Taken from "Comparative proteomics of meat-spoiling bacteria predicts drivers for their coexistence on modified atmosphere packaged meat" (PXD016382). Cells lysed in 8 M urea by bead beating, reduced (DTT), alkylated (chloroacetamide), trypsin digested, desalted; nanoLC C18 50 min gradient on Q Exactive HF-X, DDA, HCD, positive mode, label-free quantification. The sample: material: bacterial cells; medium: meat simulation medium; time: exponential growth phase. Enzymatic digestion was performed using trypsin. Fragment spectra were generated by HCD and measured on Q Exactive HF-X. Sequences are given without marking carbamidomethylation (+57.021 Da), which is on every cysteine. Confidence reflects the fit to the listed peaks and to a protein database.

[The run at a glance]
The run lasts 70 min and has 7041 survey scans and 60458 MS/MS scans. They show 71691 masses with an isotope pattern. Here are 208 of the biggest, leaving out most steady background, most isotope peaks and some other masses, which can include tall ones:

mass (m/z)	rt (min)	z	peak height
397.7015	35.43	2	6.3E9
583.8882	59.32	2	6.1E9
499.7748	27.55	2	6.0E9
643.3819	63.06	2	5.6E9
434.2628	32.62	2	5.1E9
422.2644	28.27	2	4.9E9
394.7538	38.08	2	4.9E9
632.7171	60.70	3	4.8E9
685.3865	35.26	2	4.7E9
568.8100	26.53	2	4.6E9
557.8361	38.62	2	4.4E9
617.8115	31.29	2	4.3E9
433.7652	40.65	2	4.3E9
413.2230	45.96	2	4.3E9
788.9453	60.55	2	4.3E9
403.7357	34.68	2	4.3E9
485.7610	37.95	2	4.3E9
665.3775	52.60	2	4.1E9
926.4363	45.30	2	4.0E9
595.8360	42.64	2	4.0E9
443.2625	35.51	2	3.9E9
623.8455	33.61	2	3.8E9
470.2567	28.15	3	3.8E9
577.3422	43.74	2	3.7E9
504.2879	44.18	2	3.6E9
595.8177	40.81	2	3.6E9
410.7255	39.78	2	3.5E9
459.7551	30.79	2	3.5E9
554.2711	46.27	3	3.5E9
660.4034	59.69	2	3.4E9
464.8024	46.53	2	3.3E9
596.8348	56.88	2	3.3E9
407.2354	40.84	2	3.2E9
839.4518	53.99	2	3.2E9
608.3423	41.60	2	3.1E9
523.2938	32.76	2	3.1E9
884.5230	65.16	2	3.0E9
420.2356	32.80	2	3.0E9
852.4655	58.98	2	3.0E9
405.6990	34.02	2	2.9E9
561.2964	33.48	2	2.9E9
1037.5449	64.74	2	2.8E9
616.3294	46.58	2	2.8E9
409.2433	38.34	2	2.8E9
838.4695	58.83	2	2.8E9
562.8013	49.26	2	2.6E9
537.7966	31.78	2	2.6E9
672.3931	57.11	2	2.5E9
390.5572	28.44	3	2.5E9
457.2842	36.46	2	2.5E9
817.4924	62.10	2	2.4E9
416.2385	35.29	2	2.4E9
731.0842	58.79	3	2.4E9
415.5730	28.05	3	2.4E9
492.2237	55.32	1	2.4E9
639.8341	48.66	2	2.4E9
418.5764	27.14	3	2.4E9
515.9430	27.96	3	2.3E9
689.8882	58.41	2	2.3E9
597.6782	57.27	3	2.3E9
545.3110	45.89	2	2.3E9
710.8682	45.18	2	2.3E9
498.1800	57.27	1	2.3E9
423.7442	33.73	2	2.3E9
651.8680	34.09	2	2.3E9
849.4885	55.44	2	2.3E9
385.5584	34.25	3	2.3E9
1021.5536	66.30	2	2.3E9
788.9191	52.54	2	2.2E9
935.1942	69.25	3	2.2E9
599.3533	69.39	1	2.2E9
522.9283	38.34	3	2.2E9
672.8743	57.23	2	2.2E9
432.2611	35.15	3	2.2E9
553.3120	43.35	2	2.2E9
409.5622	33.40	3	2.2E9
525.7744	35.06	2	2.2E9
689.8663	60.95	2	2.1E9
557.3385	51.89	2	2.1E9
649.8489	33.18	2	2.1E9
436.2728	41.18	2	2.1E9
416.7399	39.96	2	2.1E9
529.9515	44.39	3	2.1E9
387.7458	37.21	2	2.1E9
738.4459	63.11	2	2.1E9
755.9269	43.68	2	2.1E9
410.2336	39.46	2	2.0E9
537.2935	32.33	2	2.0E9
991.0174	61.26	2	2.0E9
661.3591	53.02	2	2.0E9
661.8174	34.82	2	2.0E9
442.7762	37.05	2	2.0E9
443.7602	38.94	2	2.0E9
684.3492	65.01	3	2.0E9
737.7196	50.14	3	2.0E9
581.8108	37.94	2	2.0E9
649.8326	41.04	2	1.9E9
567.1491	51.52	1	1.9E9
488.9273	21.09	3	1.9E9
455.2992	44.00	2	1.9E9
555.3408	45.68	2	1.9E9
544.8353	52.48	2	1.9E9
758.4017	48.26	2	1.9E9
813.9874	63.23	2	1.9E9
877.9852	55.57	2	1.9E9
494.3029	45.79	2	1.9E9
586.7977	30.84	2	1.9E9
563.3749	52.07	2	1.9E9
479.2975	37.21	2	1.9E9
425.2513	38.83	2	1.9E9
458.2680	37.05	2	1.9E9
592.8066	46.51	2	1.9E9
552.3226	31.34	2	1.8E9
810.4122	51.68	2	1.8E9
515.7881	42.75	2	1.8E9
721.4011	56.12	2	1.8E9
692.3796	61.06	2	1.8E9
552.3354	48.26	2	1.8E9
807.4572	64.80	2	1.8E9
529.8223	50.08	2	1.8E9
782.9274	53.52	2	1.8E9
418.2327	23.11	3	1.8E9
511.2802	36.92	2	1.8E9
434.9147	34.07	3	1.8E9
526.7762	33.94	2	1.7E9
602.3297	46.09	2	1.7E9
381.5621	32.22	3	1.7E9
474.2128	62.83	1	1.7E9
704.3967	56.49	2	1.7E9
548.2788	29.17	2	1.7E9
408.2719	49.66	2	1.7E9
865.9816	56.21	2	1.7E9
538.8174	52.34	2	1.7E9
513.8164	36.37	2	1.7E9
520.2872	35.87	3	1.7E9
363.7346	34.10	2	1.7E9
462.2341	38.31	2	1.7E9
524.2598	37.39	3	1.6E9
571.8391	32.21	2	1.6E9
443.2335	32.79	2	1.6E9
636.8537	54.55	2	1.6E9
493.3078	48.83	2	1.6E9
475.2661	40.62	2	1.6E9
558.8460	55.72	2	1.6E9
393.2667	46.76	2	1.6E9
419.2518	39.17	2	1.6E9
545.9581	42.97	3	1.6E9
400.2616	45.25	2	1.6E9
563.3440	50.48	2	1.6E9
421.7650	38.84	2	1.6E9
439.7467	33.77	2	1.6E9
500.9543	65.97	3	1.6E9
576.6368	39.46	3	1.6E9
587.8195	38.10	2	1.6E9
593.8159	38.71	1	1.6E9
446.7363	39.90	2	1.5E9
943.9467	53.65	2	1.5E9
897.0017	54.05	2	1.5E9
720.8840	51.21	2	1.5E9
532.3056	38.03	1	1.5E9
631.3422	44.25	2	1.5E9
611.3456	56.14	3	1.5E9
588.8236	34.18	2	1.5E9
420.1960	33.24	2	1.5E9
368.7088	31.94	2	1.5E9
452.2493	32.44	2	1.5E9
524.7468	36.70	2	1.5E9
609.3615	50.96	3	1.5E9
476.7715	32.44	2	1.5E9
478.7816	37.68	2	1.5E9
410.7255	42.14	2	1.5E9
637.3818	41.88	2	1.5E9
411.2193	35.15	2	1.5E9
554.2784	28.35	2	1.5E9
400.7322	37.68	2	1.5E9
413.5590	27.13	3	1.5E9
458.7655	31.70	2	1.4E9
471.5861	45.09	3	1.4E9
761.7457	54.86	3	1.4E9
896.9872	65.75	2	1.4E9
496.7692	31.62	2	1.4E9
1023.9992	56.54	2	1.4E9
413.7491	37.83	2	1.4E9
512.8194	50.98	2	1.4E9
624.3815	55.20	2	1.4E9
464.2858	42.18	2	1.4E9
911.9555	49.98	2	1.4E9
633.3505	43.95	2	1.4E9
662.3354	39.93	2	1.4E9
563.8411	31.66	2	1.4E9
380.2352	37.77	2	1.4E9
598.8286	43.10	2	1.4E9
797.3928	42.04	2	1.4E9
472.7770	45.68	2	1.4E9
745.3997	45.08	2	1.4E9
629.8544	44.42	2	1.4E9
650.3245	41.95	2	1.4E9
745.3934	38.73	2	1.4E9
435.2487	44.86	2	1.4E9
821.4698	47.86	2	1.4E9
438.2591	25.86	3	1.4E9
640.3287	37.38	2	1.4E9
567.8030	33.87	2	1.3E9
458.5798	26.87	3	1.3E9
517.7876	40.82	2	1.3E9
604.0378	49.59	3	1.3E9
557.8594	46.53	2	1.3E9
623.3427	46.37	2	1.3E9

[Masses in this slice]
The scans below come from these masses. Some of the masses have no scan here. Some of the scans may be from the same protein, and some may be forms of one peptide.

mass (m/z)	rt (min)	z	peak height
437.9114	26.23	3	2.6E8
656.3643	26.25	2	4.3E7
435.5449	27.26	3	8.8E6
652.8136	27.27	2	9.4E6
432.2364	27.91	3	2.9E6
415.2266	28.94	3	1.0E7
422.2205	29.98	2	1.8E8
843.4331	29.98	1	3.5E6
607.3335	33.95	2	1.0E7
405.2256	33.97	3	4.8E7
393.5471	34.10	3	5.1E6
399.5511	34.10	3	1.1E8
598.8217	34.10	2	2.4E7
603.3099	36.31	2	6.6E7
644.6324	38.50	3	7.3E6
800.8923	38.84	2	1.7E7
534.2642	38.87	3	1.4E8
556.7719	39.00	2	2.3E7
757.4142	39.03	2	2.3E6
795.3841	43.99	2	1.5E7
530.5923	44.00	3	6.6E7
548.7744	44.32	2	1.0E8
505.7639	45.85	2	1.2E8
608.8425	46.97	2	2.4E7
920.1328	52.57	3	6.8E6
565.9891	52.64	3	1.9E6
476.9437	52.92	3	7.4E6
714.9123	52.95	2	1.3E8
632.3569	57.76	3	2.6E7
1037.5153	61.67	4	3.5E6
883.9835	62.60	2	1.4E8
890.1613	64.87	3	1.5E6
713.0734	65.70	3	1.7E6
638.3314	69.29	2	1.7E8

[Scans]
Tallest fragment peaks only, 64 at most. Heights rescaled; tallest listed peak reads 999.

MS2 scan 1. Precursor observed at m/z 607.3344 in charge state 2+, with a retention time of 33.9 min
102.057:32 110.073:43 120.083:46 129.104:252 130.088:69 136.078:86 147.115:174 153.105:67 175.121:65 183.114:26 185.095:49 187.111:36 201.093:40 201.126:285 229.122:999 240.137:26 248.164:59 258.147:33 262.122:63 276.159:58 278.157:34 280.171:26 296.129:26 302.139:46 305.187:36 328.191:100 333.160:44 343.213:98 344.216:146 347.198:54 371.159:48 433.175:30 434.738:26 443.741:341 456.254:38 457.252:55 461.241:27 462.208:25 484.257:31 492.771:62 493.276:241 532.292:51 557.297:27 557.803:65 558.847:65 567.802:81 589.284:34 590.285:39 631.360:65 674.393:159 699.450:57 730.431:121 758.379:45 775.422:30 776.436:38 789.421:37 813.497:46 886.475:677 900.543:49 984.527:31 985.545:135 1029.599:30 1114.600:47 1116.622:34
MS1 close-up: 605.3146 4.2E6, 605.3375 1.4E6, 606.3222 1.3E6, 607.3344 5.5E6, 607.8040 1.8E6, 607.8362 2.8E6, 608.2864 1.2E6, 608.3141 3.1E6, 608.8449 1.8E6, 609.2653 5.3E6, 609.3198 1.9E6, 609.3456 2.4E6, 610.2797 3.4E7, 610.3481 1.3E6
Best hit: VEVPDERLEK (prob. 99%)
Source protein: Ribosome-binding ATPase YchF (engD, A0A1D2KFK5)
Peak assignments: 147.115 y(1), 276.159 y(2), 674.393 y(5), 789.421 y(6), 886.475 y(7), 443.741 y(7)^2, 985.545 y(8), 493.276 y(8)^2, 557.803 y(9)^2, 229.122 b(2), 328.191 b(3), 129.104 y(1)-H2O, 130.088 y(1)-NH3, 258.147 y(2)-H2O, 434.738 y(7)-H2O^2, 461.241 b(8)-NH3^2, 201.126 a(2), 102.057 imm(E)

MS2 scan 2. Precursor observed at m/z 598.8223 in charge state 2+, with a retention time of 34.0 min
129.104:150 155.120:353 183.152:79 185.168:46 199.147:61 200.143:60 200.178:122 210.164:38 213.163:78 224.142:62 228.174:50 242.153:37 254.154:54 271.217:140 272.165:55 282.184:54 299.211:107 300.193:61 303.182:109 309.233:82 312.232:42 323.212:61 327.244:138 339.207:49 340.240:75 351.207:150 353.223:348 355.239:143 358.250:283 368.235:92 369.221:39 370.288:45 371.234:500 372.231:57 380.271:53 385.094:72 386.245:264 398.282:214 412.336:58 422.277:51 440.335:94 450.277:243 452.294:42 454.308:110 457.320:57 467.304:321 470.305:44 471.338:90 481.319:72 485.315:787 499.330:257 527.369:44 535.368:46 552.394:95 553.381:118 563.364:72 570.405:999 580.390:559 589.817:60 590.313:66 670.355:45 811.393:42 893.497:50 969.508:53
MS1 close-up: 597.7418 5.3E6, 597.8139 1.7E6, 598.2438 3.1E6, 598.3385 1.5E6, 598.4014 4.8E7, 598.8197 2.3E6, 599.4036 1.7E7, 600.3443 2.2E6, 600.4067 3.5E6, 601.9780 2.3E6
Best hit: QVDAICHVVR (prob. 60%); else none of these (prob. 40%)
Source protein: Ribosome-binding ATPase YchF (engD, A0A1D2KFK5), if the peptide is right
Peak assignments: 670.355 y(5), 969.508 y(8), 200.143 a(2), 589.817 precursor-H2O^2

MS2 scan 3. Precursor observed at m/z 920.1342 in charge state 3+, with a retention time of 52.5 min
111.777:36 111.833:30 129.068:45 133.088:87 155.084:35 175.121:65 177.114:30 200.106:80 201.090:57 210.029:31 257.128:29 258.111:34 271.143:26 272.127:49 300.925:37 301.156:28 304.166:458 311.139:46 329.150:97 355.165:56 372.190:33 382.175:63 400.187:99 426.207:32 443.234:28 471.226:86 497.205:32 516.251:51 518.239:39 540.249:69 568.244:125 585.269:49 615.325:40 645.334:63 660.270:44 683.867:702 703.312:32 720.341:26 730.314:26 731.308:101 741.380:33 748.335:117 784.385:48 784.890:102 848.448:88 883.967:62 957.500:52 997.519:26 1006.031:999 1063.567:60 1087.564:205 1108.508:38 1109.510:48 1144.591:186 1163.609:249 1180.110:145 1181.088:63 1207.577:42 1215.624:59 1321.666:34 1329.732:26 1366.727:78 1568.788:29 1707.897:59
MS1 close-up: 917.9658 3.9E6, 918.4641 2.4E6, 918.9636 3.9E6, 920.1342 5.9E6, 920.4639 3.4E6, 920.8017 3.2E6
Best hit: AGAEAANYPFATIDPNVGRVEVPDER (prob. 99%)
Source protein: Ribosome-binding ATPase YchF (engD, A0A1D2KFK5)
Peak assignments: 175.121 y(1), 304.166 y(2), 516.251 y(4), 615.325 y(5), 1366.727 y(12), 683.867 y(12)^2, 741.380 y(13)^2, 848.448 y(15)^2, 883.967 y(16)^2, 957.500 y(17)^2, 1006.031 y(18)^2, 1087.564 y(19)^2, 1144.591 y(20)^2, 1180.110 y(21)^2, 1215.624 y(22)^2, 129.068 b(2), 200.106 b(3), 329.150 b(4), 400.187 b(5), 471.226 b(6), 585.269 b(7), 748.335 b(8), 997.519 y(18)-NH3^2, 311.139 b(4)-H2O, 382.175 b(5)-H2O, 568.244 b(7)-NH3, 731.308 b(8)-NH3, 301.156 a(4), 372.190 a(5), 443.234 a(6), 720.341 a(8), 201.090 int AE, 257.128 int AAN, 258.111 int GAE, 271.143 int NVG, 272.127 int AEA, 426.207 int DPNV, 645.334 int PFATID

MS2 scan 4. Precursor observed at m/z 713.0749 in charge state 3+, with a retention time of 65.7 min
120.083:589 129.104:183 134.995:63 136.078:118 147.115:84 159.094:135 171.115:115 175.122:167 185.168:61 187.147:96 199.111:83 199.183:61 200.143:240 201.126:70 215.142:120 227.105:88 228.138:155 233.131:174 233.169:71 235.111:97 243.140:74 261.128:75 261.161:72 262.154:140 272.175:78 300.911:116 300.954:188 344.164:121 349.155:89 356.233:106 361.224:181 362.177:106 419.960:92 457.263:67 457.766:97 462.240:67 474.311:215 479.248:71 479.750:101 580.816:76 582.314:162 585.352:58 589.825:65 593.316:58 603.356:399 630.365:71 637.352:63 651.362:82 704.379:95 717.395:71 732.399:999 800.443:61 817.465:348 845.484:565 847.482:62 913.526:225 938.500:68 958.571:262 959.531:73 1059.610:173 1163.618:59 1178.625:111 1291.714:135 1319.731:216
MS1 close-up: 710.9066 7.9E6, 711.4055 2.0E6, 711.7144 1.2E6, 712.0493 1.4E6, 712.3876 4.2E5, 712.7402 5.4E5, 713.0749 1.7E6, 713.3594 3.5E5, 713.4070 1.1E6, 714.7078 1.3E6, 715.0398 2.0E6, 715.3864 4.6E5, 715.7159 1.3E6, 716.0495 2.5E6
Best hit: FSNINKIPYTLIEELVSR picked at isotope +1 (prob. 99%)
Source protein: YdhG-like domain-containing protein (BTBSAS_120002, A0A2X0QE24)
Peak assignments: 175.122 y(1), 262.154 y(2), 361.224 y(3), 474.311 y(4), 603.356 y(5), 732.399 y(6), 845.484 y(7), 958.571 y(8), 1059.610 y(9), 1319.731 y(11), 235.111 b(2), 349.155 b(3), 462.240 b(4), 704.379 b(6), 817.465 b(7), 457.766 b(8)^2, 1178.625 b(10), 589.825 b(10)^2, 1291.714 b(11), 585.352 y(5)-H2O, 651.362 y(11)-H2O^2, 800.443 b(7)-NH3, 580.816 b(10)-H2O^2, 637.352 b(11)-H2O^2, 187.147 int TL-CO, 200.143 int NI-CO, 215.142 int TL, 228.138 int NI, 233.131 int PY-CO, 261.128 int PY, 344.164 int PYT-H2O, 356.233 int INK, 362.177 int PYT, 717.395 int PYTLIE, 120.083 imm(F), 136.078 imm(Y)

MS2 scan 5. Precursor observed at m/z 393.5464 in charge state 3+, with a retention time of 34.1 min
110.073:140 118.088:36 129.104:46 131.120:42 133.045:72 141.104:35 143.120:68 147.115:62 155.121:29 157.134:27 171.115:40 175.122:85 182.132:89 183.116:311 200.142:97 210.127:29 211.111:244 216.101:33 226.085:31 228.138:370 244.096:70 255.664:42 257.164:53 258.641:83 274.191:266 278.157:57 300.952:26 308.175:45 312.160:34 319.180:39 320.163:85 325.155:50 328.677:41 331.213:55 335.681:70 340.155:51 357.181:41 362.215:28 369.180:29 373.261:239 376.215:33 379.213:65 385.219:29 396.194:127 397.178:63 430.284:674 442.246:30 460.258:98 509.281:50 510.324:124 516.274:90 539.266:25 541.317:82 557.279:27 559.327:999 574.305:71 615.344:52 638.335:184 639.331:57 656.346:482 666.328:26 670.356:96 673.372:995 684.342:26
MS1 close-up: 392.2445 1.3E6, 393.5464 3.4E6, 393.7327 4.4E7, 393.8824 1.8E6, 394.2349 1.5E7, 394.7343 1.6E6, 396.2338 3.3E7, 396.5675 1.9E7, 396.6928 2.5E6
Best hit: QVD[-18.0106]AICHVVR (prob. 65%); else none of these (prob. 35%)
Source protein: Ribosome-binding ATPase YchF (engD, A0A1D2KFK5), if the peptide is right
Peak assignments: 175.122 y(1), 274.191 y(2), 373.261 y(3), 510.324 y(4), 255.664 y(4)^2, 670.356 y(5), 335.681 y(5)^2, 228.138 b(2), 325.155 b(3), 396.194 b(4), 509.281 b(5), 257.164 y(2)-NH3, 210.127 b(2)-H2O, 211.111 b(2)-NH3, 200.142 a(2), 110.073 imm(H), 133.045 imm(C(cam))

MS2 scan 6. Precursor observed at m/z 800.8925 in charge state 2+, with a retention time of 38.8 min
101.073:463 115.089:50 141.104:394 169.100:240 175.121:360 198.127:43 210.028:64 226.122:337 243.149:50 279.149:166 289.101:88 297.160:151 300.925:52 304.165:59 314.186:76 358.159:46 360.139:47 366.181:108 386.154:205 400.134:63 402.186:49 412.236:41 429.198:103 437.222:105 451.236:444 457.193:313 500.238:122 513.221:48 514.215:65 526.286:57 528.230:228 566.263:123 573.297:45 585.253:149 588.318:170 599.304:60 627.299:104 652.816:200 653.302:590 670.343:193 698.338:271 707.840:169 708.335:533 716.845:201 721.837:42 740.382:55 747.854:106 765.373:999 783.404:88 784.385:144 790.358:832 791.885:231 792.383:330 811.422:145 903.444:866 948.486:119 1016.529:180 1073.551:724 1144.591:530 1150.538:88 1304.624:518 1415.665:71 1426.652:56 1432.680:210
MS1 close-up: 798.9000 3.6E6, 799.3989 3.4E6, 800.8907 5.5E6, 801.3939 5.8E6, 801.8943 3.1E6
Best hit: APQCAGIIHSDFER (prob. 99%)
Source protein: Ribosome-binding ATPase YchF (engD, A0A1D2KFK5)
Peak assignments: 175.121 y(1), 304.165 y(2), 451.236 y(3), 566.263 y(4), 653.302 y(5), 790.358 y(6), 903.444 y(7), 1016.529 y(8), 1073.551 y(9), 1144.591 y(10), 1304.624 y(11), 652.816 y(11)^2, 1432.680 y(12), 716.845 y(12)^2, 765.373 y(13)^2, 169.100 b(2), 297.160 b(3), 457.193 b(4), 528.230 b(5), 585.253 b(6), 698.338 b(7), 811.422 b(8), 948.486 b(9), 1150.538 b(11), 1426.652 b(13), 1415.665 y(12)-NH3, 707.840 y(12)-H2O^2, 708.335 y(12)-NH3^2, 279.149 b(3)-H2O, 141.104 a(2), 429.198 a(4), 500.238 a(5), 670.343 a(7), 791.885 precursor-H2O^2, 792.383 precursor-NH3^2, 198.127 int PQ-CO, 226.122 int PQ, 289.101 int QC, 360.139 int QCA, 386.154 int PQC, 402.186 int CAGI, 514.215 int PQCAG, 627.299 int PQCAGI, 101.073 imm(Q)

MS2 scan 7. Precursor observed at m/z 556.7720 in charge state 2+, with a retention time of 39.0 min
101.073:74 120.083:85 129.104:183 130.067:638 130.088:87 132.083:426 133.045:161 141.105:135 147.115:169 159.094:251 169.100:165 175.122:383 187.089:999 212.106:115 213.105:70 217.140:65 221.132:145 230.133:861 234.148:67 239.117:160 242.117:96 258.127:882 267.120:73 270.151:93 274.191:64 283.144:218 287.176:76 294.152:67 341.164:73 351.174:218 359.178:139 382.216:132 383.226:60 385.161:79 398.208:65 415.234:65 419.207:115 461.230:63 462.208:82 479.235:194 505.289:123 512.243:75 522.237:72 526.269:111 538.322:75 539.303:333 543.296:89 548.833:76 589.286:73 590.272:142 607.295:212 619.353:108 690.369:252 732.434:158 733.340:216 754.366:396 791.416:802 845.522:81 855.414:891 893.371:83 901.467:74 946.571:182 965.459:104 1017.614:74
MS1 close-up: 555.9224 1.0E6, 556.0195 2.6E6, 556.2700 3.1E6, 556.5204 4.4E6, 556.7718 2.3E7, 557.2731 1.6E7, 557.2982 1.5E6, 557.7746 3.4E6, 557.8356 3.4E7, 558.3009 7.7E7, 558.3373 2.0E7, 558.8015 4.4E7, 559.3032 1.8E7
Best hit: AWTFQQGM[+15.9949]K (prob. 99%)
Source protein: Ribosome-binding ATPase YchF (engD, A0A1D2KFK5)
Peak assignments: 147.115 y(1), 294.152 y(2), 351.174 y(3), 479.235 y(4), 607.295 y(5), 754.366 y(6), 855.414 y(7), 258.127 b(2), 359.178 b(3), 129.104 y(1)-H2O, 130.088 y(1)-NH3, 287.176 y(3)-CH4SO, 415.234 y(4)-CH4SO, 462.208 y(4)-NH3, 543.296 y(5)-CH4SO, 590.272 y(5)-NH3, 690.369 y(6)-CH4SO, 791.416 y(7)-CH4SO, 419.207 y(7)-H2O^2, 512.243 y(8)-H2O^2, 341.164 b(3)-H2O, 230.133 a(2), 101.073 imm(Q), 120.083 imm(F), 159.094 imm(W)

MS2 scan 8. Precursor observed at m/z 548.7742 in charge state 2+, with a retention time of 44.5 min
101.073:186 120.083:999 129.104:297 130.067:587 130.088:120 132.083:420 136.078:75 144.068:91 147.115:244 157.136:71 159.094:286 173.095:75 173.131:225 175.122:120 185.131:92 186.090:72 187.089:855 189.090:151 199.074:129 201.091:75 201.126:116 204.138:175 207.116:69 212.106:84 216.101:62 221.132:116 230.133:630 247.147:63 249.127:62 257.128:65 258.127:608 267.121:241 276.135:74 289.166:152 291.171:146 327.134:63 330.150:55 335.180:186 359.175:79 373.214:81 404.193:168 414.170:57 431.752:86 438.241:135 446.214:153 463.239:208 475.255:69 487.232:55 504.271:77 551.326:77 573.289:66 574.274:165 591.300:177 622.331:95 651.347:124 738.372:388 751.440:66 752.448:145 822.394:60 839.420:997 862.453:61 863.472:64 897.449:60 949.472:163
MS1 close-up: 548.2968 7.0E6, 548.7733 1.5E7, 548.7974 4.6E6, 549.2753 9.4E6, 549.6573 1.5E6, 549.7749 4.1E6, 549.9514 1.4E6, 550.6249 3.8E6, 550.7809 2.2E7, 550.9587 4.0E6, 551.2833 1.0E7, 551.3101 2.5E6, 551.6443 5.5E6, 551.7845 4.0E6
Compared with scan 7, the neutral mass is about 16.00 Da lighter. Shared peaks include scan 7's b(2), b(3) and y(1). Moved by the same mass: scan 7's y(3) to 335.180, y(4) to 463.239, y(5) to 591.300, y(6) to 738.372, y(7) to 839.420.
Best hit: AWTFQQGMK (prob. 99%)
Source protein: Ribosome-binding ATPase YchF (engD, A0A1D2KFK5)
Peak assignments: 147.115 y(1), 335.180 y(3), 463.239 y(4), 591.300 y(5), 738.372 y(6), 839.420 y(7), 258.127 b(2), 359.175 b(3), 129.104 y(1)-H2O, 130.088 y(1)-NH3, 446.214 y(4)-NH3, 574.274 y(5)-NH3, 822.394 y(7)-NH3, 230.133 a(2), 186.090 int QG, 221.132 int TF-CO, 249.127 int TF, 257.128 int QQ, 101.073 imm(Q), 120.083 imm(F), 159.094 imm(W)

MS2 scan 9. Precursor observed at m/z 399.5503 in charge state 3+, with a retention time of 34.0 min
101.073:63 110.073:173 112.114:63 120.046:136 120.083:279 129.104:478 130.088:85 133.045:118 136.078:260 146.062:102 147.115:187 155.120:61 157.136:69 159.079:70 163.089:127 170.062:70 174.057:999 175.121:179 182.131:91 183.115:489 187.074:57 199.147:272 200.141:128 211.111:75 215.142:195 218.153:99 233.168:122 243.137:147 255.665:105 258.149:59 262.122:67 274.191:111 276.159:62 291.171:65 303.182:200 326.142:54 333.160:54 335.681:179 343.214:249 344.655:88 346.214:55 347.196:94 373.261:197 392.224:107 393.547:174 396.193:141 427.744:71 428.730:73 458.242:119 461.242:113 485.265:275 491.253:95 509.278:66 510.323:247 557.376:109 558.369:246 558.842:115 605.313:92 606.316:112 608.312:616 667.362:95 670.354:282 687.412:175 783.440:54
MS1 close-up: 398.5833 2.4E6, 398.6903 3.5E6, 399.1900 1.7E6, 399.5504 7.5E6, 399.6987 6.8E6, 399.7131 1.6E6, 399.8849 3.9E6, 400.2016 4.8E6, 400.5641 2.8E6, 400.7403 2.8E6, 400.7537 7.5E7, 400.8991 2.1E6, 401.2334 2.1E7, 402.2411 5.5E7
Best hit: QVDAICHVVR (prob. 99%)
Source protein: Ribosome-binding ATPase YchF (engD, A0A1D2KFK5)
Peak assignments: 175.121 y(1), 274.191 y(2), 373.261 y(3), 510.323 y(4), 255.665 y(4)^2, 670.354 y(5), 335.681 y(5)^2, 783.440 y(6), 392.224 y(6)^2, 427.744 y(7)^2, 211.111 b(2)-NH3, 326.142 b(3)-NH3, 396.193 b(4)-H2O, 509.278 b(5)-H2O, 101.073 a(1), 200.141 a(2), 393.547 precursor-H2O^3, 110.073 imm(H), 133.045 imm(C(cam))

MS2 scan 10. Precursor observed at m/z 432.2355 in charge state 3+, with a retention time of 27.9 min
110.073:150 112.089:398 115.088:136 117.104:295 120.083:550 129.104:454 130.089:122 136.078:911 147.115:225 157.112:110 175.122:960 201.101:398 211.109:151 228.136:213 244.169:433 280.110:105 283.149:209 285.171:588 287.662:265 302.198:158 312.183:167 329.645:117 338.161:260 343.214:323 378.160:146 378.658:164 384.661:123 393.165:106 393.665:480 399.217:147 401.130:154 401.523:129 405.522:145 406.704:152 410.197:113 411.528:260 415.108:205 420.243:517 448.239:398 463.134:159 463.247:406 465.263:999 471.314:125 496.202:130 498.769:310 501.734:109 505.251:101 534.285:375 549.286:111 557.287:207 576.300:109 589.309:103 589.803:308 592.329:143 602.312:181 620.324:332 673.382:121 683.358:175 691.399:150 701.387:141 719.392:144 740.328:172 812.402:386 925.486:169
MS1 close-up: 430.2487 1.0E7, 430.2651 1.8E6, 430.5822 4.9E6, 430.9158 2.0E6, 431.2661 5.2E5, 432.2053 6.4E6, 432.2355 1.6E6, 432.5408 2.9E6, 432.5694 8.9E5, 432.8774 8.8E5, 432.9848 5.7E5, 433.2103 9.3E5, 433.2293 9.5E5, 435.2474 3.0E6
Best hit: VQAALEN[-17.0265]DKPAR (prob. 75%); else none of these (prob. 25%)
Source protein: Ribosome-binding ATPase YchF (engD, A0A1D2KFK5), if the peptide is right
Peak assignments: 175.122 y(1), 343.214 y(3), 471.314 y(4), 683.358 y(6), 812.402 y(7), 406.704 y(7)^2, 925.486 y(8), 463.247 y(8)^2, 498.769 y(9)^2, 534.285 y(10)^2, 228.136 b(2), 157.112 y(1)-H2O, 589.309 y(11)-H2O^2, 589.803 y(11)-NH3^2, 211.109 b(2)-NH3, 112.089 imm(R-NH3)

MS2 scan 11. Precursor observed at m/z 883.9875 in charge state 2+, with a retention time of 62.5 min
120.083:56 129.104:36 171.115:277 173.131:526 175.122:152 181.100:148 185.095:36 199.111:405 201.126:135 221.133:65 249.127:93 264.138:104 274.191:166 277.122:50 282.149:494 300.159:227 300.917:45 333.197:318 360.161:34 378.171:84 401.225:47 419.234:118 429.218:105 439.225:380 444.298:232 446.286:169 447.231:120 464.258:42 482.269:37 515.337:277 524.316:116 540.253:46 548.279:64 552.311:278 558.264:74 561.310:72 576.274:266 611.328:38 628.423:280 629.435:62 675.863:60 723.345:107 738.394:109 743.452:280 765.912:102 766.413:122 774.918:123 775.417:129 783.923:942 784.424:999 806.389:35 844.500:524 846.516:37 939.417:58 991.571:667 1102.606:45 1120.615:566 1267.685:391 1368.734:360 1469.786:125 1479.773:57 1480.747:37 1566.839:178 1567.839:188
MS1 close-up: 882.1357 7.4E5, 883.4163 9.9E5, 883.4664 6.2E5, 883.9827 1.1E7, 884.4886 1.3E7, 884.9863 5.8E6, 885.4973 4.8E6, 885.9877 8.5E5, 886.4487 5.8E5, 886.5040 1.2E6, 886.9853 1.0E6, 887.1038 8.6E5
Best hit: SIPTTFEFTDIAGIVR (prob. 99%)
Source protein: Ribosome-binding ATPase YchF (engD, A0A1D2KFK5)
Peak assignments: 175.122 y(1), 274.191 y(2), 444.298 y(4), 515.337 y(5), 628.423 y(6), 743.452 y(7), 844.500 y(8), 991.571 y(9), 1120.615 y(10), 1267.685 y(11), 1368.734 y(12), 1469.786 y(13), 1566.839 y(14), 783.923 y(14)^2, 201.126 b(2), 1102.606 y(10)-H2O, 675.863 y(12)-H2O^2, 774.918 y(14)-H2O^2, 775.417 y(14)-NH3^2, 482.269 b(5)-H2O, 173.131 a(2), 171.115 int GI, 181.100 int PT-H2O, 199.111 int PT, 221.133 int TF-CO, 249.127 int TF, 277.122 int FE, 282.149 int PTT-H2O, 300.159 int PTT, 360.161 int TFE-H2O, 378.171 int TFE, 447.231 int PTTF, 576.274 int PTTFE, 723.345 int PTTFEF, 120.083 imm(F), 784.424 y(14)^2+i, 1567.839 y(14)+i

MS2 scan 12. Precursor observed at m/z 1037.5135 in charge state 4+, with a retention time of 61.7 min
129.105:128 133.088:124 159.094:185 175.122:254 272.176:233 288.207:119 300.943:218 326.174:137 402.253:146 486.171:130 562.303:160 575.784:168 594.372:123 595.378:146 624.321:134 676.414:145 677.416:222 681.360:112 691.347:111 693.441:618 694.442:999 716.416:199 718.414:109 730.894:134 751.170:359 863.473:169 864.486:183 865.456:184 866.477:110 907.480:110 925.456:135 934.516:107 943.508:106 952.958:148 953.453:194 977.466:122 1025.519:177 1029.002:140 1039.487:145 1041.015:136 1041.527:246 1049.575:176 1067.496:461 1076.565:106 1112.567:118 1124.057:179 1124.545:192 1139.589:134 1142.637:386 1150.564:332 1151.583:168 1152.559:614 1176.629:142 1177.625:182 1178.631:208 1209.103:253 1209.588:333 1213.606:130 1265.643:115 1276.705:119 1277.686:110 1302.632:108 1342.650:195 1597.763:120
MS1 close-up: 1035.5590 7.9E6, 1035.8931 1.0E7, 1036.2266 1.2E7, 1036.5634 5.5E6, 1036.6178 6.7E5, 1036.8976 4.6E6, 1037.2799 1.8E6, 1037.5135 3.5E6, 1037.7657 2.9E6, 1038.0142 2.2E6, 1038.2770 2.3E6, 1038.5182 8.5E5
Best hit: YDKVLDENPLDWQLLGIGGN[+0.9840]GHIGFNEPGASFEGTTQR picked at isotope +1 (prob. 55%); else none of these (prob. 45%)
Source protein: Glucosamine-6-phosphate deaminase (nagB, A0A1D2KWV1), if the peptide is right
Peak assignments: 175.122 y(1), 562.303 y(5), 691.347 y(6), 925.456 y(8), 1150.564 y(11), 575.784 y(11)^2, 1597.763 y(15), 952.958 y(18)^2, 1067.496 y(21)^2, 1124.057 y(22)^2, 1209.103 y(24)^2, 1265.643 y(25)^2, 977.466 b(8), 1302.632 b(11), 1152.559 b(32)^3, 1112.567 b(20)-H2O^2, 1209.588 b(22)-H2O^2, 326.174 int PLD, 159.094 imm(W), 953.453 y(18)^2+i

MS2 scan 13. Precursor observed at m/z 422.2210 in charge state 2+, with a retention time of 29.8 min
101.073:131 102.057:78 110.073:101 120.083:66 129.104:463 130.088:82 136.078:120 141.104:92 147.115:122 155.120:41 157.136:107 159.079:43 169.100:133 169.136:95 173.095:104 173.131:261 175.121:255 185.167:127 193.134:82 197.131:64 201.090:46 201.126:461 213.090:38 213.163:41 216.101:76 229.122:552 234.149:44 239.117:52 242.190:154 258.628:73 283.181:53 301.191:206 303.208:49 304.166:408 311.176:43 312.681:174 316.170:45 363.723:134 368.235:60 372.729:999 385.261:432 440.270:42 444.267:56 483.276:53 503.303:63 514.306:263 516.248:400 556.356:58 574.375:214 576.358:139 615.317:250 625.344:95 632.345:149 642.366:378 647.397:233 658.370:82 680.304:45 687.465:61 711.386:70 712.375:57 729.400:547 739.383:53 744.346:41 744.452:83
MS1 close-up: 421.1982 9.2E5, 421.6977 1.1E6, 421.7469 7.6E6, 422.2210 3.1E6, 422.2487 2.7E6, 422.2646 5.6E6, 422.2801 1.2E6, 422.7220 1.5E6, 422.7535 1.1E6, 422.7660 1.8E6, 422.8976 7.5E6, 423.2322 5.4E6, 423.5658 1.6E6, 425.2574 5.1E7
Compared with scan 1, the neutral mass is about 370.23 Da lighter. Shared peaks include scan 1's b(2). Moved by the same mass, divided by the ion's charge: that scan's y(5) to 304.166 (y(2) here), y(7) to 516.248 (y(4) here), y(7)^2 to 258.628 (y(4)^2 here), y(8) to 615.317 (y(5) here).
Best hit: VEVPDER (prob. 98%)
Source protein: Ribosome-binding ATPase YchF (engD, A0A1D2KFK5)
Peak assignments: 175.121 y(1), 304.166 y(2), 516.248 y(4), 258.628 y(4)^2, 615.317 y(5), 229.122 b(2), 201.126 a(2), 102.057 imm(E)
Likely also present: VPAFKPGK (2+), giving 147.115 y(1), 197.131 b(2), 301.191 y(3), 576.358 y(5), 647.397 y(6), 744.452 y(7)

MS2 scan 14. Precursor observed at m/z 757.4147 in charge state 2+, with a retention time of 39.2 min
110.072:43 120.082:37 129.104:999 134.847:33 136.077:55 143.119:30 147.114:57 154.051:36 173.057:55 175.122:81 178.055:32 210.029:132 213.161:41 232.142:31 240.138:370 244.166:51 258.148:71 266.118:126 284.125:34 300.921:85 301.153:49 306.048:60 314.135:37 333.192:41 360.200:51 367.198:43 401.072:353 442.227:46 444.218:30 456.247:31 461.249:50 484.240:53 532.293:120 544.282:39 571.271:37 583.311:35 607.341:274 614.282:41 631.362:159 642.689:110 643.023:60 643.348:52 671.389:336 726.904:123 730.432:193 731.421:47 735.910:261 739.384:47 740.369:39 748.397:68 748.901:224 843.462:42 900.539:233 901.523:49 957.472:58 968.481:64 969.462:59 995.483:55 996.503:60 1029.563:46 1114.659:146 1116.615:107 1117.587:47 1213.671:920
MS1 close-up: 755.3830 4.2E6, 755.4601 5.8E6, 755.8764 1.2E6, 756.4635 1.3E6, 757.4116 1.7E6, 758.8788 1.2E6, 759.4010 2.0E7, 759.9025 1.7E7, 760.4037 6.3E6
Best hit: [+43.0058]-EKPSEGIVVATGAGR (prob. 85%); else none of these (prob. 15%)
Source protein: Co-chaperonin GroES (groES, A0A2X0S2Z3)
Peak assignments: 175.122 y(1), 232.142 y(2), 360.200 y(4), 461.249 y(5), 532.293 y(6), 631.362 y(7), 730.432 y(8), 900.539 y(10), 1029.563 y(11), 1116.615 y(12), 1213.671 y(13), 607.341 y(13)^2, 671.389 y(14)^2, 173.057 b(1), 301.153 b(2), 614.282 b(5), 442.227 b(8)^2, 444.218 y(5)-NH3, 284.125 b(2)-NH3, 748.397 precursor-H2O^2, 748.901 precursor-NH3^2, 213.161 int IV

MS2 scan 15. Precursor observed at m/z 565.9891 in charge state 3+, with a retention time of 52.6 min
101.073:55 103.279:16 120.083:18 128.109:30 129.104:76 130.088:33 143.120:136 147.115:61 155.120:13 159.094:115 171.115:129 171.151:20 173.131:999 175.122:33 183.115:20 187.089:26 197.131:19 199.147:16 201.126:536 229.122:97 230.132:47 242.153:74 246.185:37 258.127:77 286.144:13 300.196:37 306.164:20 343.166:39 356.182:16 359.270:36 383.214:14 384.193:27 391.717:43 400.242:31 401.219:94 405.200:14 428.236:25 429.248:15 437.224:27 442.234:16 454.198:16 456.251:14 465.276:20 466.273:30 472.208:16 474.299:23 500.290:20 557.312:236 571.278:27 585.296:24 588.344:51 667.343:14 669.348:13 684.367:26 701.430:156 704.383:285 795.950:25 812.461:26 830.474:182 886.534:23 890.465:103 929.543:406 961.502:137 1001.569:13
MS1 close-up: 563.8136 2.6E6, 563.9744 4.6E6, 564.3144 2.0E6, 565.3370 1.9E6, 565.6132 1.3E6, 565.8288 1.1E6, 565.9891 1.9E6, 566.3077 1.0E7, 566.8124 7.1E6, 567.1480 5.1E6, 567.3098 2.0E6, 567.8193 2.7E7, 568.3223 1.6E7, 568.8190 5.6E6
Best hit: [-17.0265]-QRDKEAVDELAVLVK (prob. 90%)
Source protein: Ribosome-binding ATPase YchF (engD, A0A1D2KFK5)
Peak assignments: 147.115 y(1), 246.185 y(2), 359.270 y(3), 886.534 y(8), 356.182 b(6)^2, 669.348 b(12)^2, 129.104 y(1)-H2O, 130.088 y(1)-NH3, 101.073 imm(Q)

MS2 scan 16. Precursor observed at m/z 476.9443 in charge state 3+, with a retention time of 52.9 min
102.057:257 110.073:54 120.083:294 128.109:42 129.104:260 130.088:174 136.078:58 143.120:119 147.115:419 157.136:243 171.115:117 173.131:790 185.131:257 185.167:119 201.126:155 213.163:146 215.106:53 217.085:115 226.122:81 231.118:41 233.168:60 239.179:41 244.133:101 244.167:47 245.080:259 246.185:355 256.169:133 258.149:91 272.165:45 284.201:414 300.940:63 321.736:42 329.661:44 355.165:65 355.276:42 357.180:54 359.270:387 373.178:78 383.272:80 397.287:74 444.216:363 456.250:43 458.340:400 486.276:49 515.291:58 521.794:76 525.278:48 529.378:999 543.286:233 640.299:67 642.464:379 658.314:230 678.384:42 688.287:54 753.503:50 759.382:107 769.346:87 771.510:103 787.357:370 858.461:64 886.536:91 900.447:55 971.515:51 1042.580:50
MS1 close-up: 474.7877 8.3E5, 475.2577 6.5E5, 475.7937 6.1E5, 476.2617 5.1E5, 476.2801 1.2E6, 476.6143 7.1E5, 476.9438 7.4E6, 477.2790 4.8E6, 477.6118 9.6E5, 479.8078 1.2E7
Relative to scan 15, the neutral mass is about 267.13 Da lighter. The peaks in common include scan 15's y(1), y(2), y(3) and y(8).
Best hit: DKEAVDELAVLVK (prob. 99%)
Source protein: Ribosome-binding ATPase YchF (engD, A0A1D2KFK5)
Peak assignments: 147.115 y(1), 246.185 y(2), 359.270 y(3), 458.340 y(4), 529.378 y(5), 642.464 y(6), 321.736 y(6)^2, 771.510 y(7), 886.536 y(8), 244.133 b(2), 373.178 b(3), 444.216 b(4), 543.286 b(5), 658.314 b(6), 329.661 b(6)^2, 787.357 b(7), 900.447 b(8), 129.104 y(1)-H2O, 130.088 y(1)-NH3, 753.503 y(7)-H2O, 226.122 b(2)-H2O, 355.165 b(3)-H2O, 525.278 b(5)-H2O, 640.299 b(6)-H2O, 769.346 b(7)-H2O, 515.291 a(5), 143.120 int AV-CO, 157.136 int LA-CO, 171.115 int AV, 185.131 int LA, 185.167 int VL-CO, 213.163 int VL, 215.106 int VD, 217.085 int DE-CO, 245.080 int DE, 258.149 int KE, 284.201 int LAV, 383.272 int AVLV, 397.287 int LAVL, 102.057 imm(E)

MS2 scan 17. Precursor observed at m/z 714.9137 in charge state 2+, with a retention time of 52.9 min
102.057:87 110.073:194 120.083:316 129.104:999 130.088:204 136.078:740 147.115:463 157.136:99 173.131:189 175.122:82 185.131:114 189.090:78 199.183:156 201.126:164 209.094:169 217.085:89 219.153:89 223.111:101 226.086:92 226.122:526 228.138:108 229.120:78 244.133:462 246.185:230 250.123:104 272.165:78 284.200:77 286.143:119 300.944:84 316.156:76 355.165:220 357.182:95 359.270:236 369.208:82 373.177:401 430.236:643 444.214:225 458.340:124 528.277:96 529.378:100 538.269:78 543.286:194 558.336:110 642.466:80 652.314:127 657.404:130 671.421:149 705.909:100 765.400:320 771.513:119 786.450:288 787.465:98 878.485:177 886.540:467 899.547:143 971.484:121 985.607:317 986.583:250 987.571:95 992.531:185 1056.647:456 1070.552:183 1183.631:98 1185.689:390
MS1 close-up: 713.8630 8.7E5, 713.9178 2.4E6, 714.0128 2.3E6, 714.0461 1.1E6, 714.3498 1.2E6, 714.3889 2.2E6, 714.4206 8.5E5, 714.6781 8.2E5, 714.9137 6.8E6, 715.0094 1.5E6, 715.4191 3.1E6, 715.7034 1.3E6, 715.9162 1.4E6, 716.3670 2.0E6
The same neutral mass as scan 16, at another charge and at about the same time. The peaks in common include that scan's y(1), y(2), y(3), y(4), y(5), y(6), y(7) and y(8).
Best hit: DKEAVDELAVLVK (prob. 99%)
Source protein: Ribosome-binding ATPase YchF (engD, A0A1D2KFK5)
Peak assignments: 147.115 y(1), 246.185 y(2), 359.270 y(3), 458.340 y(4), 529.378 y(5), 642.466 y(6), 771.513 y(7), 886.540 y(8), 985.607 y(9), 1056.647 y(10), 1185.689 y(11), 244.133 b(2), 373.177 b(3), 444.214 b(4), 543.286 b(5), 971.484 b(9), 1070.552 b(10), 1183.631 b(11), 129.104 y(1)-H2O, 130.088 y(1)-NH3, 226.122 b(2)-H2O, 355.165 b(3)-H2O, 705.909 precursor-H2O^2, 157.136 int LA-CO, 185.131 int LA, 284.200 int LAV, 286.143 int AVD, 102.057 imm(E)

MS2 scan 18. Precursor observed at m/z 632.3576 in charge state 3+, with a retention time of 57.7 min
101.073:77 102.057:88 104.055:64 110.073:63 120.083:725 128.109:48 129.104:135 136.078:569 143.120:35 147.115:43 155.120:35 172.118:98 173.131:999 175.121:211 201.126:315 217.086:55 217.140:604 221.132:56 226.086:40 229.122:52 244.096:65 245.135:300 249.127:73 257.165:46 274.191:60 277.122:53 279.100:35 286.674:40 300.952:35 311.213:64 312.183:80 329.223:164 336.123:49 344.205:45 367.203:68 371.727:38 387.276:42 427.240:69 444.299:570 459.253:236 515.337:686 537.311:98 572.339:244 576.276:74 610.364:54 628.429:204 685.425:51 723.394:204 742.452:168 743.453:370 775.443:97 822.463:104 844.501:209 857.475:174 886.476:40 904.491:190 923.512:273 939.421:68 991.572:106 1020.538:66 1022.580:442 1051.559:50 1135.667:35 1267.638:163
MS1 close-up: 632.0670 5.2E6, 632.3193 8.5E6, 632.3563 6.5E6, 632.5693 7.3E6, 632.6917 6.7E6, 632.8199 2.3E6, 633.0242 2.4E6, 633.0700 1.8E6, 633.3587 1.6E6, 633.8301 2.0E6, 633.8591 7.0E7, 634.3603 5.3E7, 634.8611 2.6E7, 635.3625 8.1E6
Relative to scan 11, the neutral mass is about 128.09 Da heavier. The peaks in common include scan 11's y(1), y(2), y(4), y(5), y(6), y(7), y(8) and y(9). Shifted by that mass: that scan's b(2) to 329.223 (b(3) here).
Best hit: KSIPTTFEFTDIAGIVR (prob. 99%)
Source protein: Ribosome-binding ATPase YchF (engD, A0A1D2KFK5)
Peak assignments: 175.121 y(1), 274.191 y(2), 387.276 y(3), 444.299 y(4), 515.337 y(5), 628.429 y(6), 743.453 y(7), 844.501 y(8), 991.572 y(9), 329.223 b(3), 775.443 b(7), 904.491 b(8), 1051.559 b(9), 1267.638 b(11), 257.165 y(2)-NH3, 311.213 b(3)-H2O, 610.364 b(6)-H2O, 886.476 b(8)-H2O, 576.276 int PTTFE, 102.057 imm(E), 120.083 imm(F)

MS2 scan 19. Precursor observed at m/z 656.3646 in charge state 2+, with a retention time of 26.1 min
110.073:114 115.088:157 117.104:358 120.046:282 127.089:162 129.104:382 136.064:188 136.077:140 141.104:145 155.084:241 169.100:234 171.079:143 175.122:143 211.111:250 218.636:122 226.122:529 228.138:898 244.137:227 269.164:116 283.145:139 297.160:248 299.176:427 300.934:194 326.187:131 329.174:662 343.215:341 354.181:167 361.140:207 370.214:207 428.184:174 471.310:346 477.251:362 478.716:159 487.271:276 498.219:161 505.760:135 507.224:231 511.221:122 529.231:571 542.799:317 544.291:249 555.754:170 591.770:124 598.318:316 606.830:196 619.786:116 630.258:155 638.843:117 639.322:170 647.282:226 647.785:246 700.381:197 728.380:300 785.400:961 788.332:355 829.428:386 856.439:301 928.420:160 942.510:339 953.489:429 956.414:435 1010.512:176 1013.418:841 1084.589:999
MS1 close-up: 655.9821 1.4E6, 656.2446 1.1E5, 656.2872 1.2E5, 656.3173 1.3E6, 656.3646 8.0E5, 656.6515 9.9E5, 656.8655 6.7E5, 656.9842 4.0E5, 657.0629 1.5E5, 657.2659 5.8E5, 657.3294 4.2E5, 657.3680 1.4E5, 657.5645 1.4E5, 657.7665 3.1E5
Best hit: VQAALENDKPAR (prob. 99%)
Source protein: Ribosome-binding ATPase YchF (engD, A0A1D2KFK5)
Peak assignments: 175.122 y(1), 343.215 y(3), 471.310 y(4), 700.381 y(6), 829.428 y(7), 942.510 y(8), 1084.589 y(10), 542.799 y(10)^2, 606.830 y(11)^2, 228.138 b(2), 299.176 b(3), 370.214 b(4), 326.187 y(3)-NH3, 598.318 y(11)-NH3^2, 211.111 b(2)-NH3

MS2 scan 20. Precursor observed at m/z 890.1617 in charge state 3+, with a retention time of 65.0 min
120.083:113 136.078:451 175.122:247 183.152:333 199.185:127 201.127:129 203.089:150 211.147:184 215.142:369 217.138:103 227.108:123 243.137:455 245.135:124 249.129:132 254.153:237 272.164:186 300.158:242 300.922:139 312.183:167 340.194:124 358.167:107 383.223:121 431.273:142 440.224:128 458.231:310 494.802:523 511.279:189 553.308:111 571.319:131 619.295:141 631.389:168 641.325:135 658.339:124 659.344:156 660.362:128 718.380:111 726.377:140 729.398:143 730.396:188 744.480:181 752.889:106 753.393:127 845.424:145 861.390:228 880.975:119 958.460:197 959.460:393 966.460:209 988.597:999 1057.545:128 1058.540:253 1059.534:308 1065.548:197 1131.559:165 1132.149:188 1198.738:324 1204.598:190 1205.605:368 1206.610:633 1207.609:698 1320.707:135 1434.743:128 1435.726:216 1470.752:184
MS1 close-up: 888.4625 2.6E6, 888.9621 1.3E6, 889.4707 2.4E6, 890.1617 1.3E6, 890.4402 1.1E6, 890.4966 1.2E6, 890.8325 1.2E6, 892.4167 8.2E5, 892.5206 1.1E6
Best hit: ELYPAGYHVTPELPLPFLSIGVQK (prob. 90%)
Source protein: YdhG-like domain-containing protein (BTBSAS_120002, A0A2X0QE24)
Peak assignments: 431.273 y(4), 631.389 y(6), 744.480 y(7), 988.597 y(9), 494.802 y(9)^2, 1198.738 y(11), 1132.149 y(21)^2, 243.137 b(2), 1131.559 b(10), 1470.752 b(13), 215.142 a(2), 340.194 int PEL, 120.083 imm(F), 136.078 imm(Y)

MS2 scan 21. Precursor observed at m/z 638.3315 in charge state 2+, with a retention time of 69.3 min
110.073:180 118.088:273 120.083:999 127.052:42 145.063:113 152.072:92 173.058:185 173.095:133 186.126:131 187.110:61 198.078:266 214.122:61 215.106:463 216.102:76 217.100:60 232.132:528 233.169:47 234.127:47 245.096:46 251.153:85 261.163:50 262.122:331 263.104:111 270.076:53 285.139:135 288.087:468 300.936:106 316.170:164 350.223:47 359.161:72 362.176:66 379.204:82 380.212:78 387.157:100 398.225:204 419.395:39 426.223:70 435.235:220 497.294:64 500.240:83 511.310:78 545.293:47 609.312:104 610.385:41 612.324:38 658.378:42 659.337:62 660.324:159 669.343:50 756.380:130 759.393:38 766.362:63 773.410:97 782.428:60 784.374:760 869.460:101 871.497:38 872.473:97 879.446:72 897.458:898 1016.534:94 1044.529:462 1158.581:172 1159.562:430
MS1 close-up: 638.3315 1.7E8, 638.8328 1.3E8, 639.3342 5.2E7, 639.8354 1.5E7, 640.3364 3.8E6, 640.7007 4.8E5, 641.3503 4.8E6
Best hit: DGDVLHFLFNV (prob. 99%)
Source protein: Ribosome-binding ATPase YchF (engD, A0A1D2KFK5)
Peak assignments: 118.088 y(1), 232.132 y(2), 379.204 y(3), 173.058 b(2), 288.087 b(3), 387.157 b(4), 500.240 b(5), 784.374 b(7), 897.458 b(8), 1044.529 b(9), 1158.581 b(10), 214.122 y(2)-H2O, 215.106 y(2)-NH3, 362.176 y(3)-NH3, 759.393 y(6)-NH3, 872.473 y(7)-NH3, 270.076 b(3)-H2O, 766.362 b(7)-H2O, 879.446 b(8)-H2O, 145.063 a(2), 359.161 a(4), 756.380 a(7), 869.460 a(8), 1016.534 a(9), 233.169 int FL-CO, 234.127 int FN-CO, 251.153 int LH, 261.163 int FL, 262.122 int FN, 285.139 int HF, 350.223 int VLH, 398.225 int LHF, 497.294 int VLHF, 511.310 int LHFL, 545.293 int HFLF, 110.073 imm(H), 120.083 imm(F)

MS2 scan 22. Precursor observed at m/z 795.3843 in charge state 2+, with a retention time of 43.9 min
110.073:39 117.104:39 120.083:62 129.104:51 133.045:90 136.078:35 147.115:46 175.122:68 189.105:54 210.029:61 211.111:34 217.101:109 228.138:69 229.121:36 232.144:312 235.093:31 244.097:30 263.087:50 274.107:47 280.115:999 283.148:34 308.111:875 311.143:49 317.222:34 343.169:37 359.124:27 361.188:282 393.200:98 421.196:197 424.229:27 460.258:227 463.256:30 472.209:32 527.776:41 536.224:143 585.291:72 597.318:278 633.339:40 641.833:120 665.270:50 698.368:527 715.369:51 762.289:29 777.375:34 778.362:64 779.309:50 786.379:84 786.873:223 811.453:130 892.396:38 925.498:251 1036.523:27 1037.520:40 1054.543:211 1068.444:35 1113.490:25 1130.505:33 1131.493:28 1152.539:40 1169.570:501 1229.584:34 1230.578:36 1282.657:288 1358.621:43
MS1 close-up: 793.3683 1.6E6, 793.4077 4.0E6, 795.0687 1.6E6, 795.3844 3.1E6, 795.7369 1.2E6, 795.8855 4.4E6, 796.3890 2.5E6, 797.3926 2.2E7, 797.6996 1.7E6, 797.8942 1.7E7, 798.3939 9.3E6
Best hit: CFIDENITHVEGR (prob. 99%)
Source protein: Ribosome-binding ATPase YchF (engD, A0A1D2KFK5)
Peak assignments: 175.122 y(1), 232.144 y(2), 361.188 y(3), 460.258 y(4), 597.318 y(5), 698.368 y(6), 811.453 y(7), 925.498 y(8), 463.256 y(8)^2, 1054.543 y(9), 527.776 y(9)^2, 1169.570 y(10), 585.291 y(10)^2, 1282.657 y(11), 641.833 y(11)^2, 715.369 y(12)^2, 308.111 b(2), 421.196 b(3), 536.224 b(4), 665.270 b(5), 779.309 b(6), 892.396 b(7), 1130.505 b(9), 1229.584 b(10), 1358.621 b(11), 1036.523 y(9)-H2O, 1037.520 y(9)-NH3, 1152.539 y(10)-NH3, 762.289 b(6)-NH3, 1113.490 b(9)-NH3, 133.045 a(1), 280.115 a(2), 393.200 a(3), 786.379 precursor-H2O^2, 786.873 precursor-NH3^2, 228.138 int NI, 229.121 int ID, 244.097 int EN, 359.124 int DEN, 472.209 int IDEN, 110.073 imm(H), 120.083 imm(F), 1230.578 b(10)+i

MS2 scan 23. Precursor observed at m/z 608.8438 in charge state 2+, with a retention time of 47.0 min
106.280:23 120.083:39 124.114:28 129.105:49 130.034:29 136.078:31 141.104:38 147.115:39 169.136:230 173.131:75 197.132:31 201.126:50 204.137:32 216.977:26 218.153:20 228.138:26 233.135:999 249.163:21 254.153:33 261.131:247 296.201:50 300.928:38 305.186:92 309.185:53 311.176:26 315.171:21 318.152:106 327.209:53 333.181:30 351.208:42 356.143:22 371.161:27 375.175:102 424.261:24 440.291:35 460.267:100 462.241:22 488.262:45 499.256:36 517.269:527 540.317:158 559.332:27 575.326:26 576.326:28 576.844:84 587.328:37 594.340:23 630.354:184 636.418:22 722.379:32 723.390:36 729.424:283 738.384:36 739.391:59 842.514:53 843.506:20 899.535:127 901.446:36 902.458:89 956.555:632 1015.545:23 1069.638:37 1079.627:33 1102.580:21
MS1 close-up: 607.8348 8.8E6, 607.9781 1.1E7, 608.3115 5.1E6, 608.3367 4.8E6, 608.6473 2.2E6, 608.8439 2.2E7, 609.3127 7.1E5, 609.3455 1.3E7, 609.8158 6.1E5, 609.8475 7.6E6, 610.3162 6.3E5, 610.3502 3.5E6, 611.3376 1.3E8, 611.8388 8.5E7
Best hit: M[+15.9949]IGGIVLPDSAK (prob. 99%)
Source protein: Co-chaperonin GroES (groES, A0A2X0S2Z3)
Peak assignments: 147.115 y(1), 218.153 y(2), 305.186 y(3), 517.269 y(5), 630.354 y(6), 729.424 y(7), 842.514 y(8), 899.535 y(9), 956.555 y(10), 1069.638 y(11), 261.131 b(2), 318.152 b(3), 375.175 b(4), 488.262 b(5), 587.328 b(6), 129.105 y(1)-H2O, 201.126 y(2)-NH3, 499.256 y(5)-H2O, 197.132 b(2)-CH4SO, 254.153 b(3)-CH4SO, 311.176 b(4)-CH4SO, 424.261 b(5)-CH4SO, 636.418 b(7)-CH4SO, 233.135 a(2), 460.267 a(5), 559.332 a(6), 576.844 precursor-CH4SO^2, 228.138 int IGG, 327.209 int GGIV, 371.161 int PDSA

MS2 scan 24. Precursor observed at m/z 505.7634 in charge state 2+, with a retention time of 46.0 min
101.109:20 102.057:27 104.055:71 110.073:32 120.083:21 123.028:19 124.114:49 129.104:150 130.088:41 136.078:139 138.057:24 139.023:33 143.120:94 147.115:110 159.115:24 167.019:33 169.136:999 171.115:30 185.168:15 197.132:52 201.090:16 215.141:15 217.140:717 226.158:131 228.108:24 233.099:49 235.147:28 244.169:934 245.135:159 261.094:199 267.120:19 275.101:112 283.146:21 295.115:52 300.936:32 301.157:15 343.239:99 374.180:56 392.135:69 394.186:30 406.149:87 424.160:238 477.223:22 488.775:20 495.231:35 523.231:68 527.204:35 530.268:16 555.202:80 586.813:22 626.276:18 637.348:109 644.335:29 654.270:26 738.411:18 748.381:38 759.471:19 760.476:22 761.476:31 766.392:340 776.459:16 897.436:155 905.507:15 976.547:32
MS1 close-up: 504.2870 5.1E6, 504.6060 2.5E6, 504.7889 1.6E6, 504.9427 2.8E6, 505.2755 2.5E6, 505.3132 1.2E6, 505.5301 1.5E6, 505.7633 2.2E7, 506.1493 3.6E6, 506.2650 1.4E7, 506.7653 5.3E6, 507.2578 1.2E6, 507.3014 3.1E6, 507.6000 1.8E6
Best hit: LMEMYVPK (prob. 99%)
Source protein: Ribosome-binding ATPase YchF (engD, A0A1D2KFK5)
Peak assignments: 147.115 y(1), 244.169 y(2), 343.239 y(3), 637.348 y(5), 766.392 y(6), 897.436 y(7), 245.135 b(2), 374.180 b(3), 129.104 y(1)-H2O, 130.088 y(1)-NH3, 226.158 y(2)-H2O, 748.381 y(6)-H2O, 217.140 a(2), 169.136 int VP-CO, 197.132 int VP, 233.099 int ME-CO, 261.094 int ME, 267.120 int MY-CO, 295.115 int MY, 392.135 int MEM, 394.186 int MYV, 406.149 int EMY-H2O, 424.160 int EMY, 523.231 int EMYV, 555.202 int MEMY, 101.109 imm(K), 102.057 imm(E), 104.055 imm(M), 136.078 imm(Y)

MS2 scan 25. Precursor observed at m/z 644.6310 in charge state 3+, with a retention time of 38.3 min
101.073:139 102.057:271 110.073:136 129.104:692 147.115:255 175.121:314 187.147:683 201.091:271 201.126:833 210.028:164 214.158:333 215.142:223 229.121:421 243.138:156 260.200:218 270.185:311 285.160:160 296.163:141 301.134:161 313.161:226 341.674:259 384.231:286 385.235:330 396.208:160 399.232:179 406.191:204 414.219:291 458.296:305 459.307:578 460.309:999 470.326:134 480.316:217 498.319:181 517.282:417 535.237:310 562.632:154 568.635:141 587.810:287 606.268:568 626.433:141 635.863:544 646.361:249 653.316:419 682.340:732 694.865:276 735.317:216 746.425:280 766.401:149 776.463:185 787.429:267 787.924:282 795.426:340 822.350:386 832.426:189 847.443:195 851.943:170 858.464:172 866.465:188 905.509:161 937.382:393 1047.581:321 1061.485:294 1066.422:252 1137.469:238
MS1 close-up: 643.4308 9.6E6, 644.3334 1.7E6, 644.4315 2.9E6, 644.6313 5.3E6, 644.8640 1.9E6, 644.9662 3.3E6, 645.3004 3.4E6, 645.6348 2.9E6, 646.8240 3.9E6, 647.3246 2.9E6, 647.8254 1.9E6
Best hit: HYLPNGLAEDSEAECAR (prob. 99%)
Source protein: Glucosamine-6-phosphate deaminase (nagB, A0A1D2KWV1)
Peak assignments: 175.121 y(1), 406.191 y(3), 535.237 y(4), 606.268 y(5), 735.317 y(6), 822.350 y(7), 937.382 y(8), 1066.422 y(9), 1137.469 y(10), 301.134 b(2), 414.219 b(3), 313.161 b(5)^2, 682.340 b(6), 341.674 b(6)^2, 795.426 b(7), 866.465 b(8), 396.208 b(3)-H2O, 285.160 int NGL, 102.057 imm(E), 110.073 imm(H)
Likely also present: QIAAETQVSITK (2+), giving 147.115 y(1), 384.231 b(4), 776.463 y(7), 905.509 y(8), 1047.581 y(10)

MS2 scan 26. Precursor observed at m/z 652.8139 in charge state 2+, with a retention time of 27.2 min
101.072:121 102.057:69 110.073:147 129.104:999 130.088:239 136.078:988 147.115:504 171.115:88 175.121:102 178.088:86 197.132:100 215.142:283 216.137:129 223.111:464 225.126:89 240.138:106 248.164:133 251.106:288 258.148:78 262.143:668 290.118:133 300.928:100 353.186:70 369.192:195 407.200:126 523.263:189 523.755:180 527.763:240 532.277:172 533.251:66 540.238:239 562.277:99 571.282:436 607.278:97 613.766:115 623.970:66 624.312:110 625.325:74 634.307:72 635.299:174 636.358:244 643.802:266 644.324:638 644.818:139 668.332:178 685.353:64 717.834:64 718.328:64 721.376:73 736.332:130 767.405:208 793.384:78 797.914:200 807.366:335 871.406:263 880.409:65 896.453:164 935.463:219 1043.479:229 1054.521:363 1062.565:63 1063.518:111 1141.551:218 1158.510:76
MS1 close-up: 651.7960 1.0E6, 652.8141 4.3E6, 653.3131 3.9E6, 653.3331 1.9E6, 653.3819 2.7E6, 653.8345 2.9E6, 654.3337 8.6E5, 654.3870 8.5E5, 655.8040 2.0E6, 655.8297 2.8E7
Best hit: YSGTEVKYDDK (prob. 99%)
Source protein: Co-chaperonin GroES (groES, A0A2X0S2Z3)
Peak assignments: 147.115 y(1), 262.143 y(2), 540.238 y(4), 668.332 y(5), 767.405 y(6), 896.453 y(7), 1054.521 y(9), 527.763 y(9)^2, 1141.551 y(10), 571.282 y(10)^2, 251.106 b(2), 1043.479 b(9), 1158.510 b(10), 129.104 y(1)-H2O, 130.088 y(1)-NH3, 562.277 y(10)-H2O^2, 290.118 b(3)-H2O, 223.111 a(2), 643.802 precursor-H2O^2, 102.057 imm(E), 136.078 imm(Y)
Likely also present: EIQKAEAEMEK (2+), giving 407.200 y(3), 736.332 y(6), 807.366 y(7), 935.463 y(8), 1063.518 y(9)

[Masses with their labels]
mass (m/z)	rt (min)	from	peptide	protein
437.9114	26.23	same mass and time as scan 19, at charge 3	VQAALENDKPAR	engD
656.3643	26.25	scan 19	VQAALENDKPAR	engD
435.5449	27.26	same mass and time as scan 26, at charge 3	YSGTEVKYDDK	groES
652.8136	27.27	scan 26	YSGTEVKYDDK	groES
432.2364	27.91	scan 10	VQAALEN[-17.0265]DKPAR (uncertain)	engD, if the peptide is right
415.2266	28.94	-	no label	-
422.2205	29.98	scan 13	VEVPDER	engD
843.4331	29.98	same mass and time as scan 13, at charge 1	VEVPDER	engD
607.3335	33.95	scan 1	VEVPDERLEK	engD
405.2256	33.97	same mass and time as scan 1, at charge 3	VEVPDERLEK	engD
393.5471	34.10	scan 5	QVD[-18.0106]AICHVVR (uncertain)	engD, if the peptide is right
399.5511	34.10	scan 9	QVDAICHVVR	engD
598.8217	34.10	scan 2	QVDAICHVVR (uncertain)	engD, if the peptide is right
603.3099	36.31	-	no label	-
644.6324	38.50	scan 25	HYLPNGLAEDSEAECAR	nagB
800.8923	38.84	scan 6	APQCAGIIHSDFER	engD
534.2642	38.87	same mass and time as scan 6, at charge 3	APQCAGIIHSDFER	engD
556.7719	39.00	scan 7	AWTFQQGM[+15.9949]K	engD
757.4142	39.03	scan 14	[+43.0058]-EKPSEGIVVATGAGR	groES
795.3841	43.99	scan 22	CFIDENITHVEGR	engD
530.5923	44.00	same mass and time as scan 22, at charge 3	CFIDENITHVEGR	engD
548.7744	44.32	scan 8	AWTFQQGMK	engD
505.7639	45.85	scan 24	LMEMYVPK	engD
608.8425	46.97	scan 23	M[+15.9949]IGGIVLPDSAK	groES
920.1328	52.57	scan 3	AGAEAANYPFATIDPNVGRVEVPDER	engD
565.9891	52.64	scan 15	[-17.0265]-QRDKEAVDELAVLVK	engD
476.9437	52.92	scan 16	DKEAVDELAVLVK	engD
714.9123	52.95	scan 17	DKEAVDELAVLVK	engD
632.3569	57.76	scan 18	KSIPTTFEFTDIAGIVR	engD
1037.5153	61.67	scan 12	YDKVLDENPLDWQLLGIGGN[+0.9840]GHIGFNEPGASFEGTTQR picked at isotope +1 (uncertain)	nagB, if the peptide is right
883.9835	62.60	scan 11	SIPTTFEFTDIAGIVR	engD
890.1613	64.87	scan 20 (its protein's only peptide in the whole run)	ELYPAGYHVTPELPLPFLSIGVQK	YdhG-like domain-containing protein (A0A2X0QE24) (rests on one peptide)
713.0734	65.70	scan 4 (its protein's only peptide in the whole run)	FSNINKIPYTLIEELVSR picked at isotope +1	YdhG-like domain-containing protein (A0A2X0QE24) (rests on one peptide)
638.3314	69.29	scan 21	DGDVLHFLFNV	engD

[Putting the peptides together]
- Scans 1, 3, 6, 7, 8, 9, 11, 13, 15, 16, 17, 18, 19, 21, 22 and 24: 14 peptides of Ribosome-binding ATPase YchF (engD, A0A1D2KFK5). These scans cover residues 25-78, 96-118, 153-179, 295-317 and 356-366 of its 366 residues. Scans 2, 5 and 10 may belong here too.
- Scans 4 and 20: 2 peptides of YdhG-like domain-containing protein (BTBSAS_120002, A0A2X0QE24). These scans cover residues 49-72 and 113-130 of its 145 residues.
- Scans 14, 23 and 26: 3 peptides of Co-chaperonin GroES (groES, A0A2X0S2Z3). These scans cover residues 20-46 and 69-79 of its 94 residues.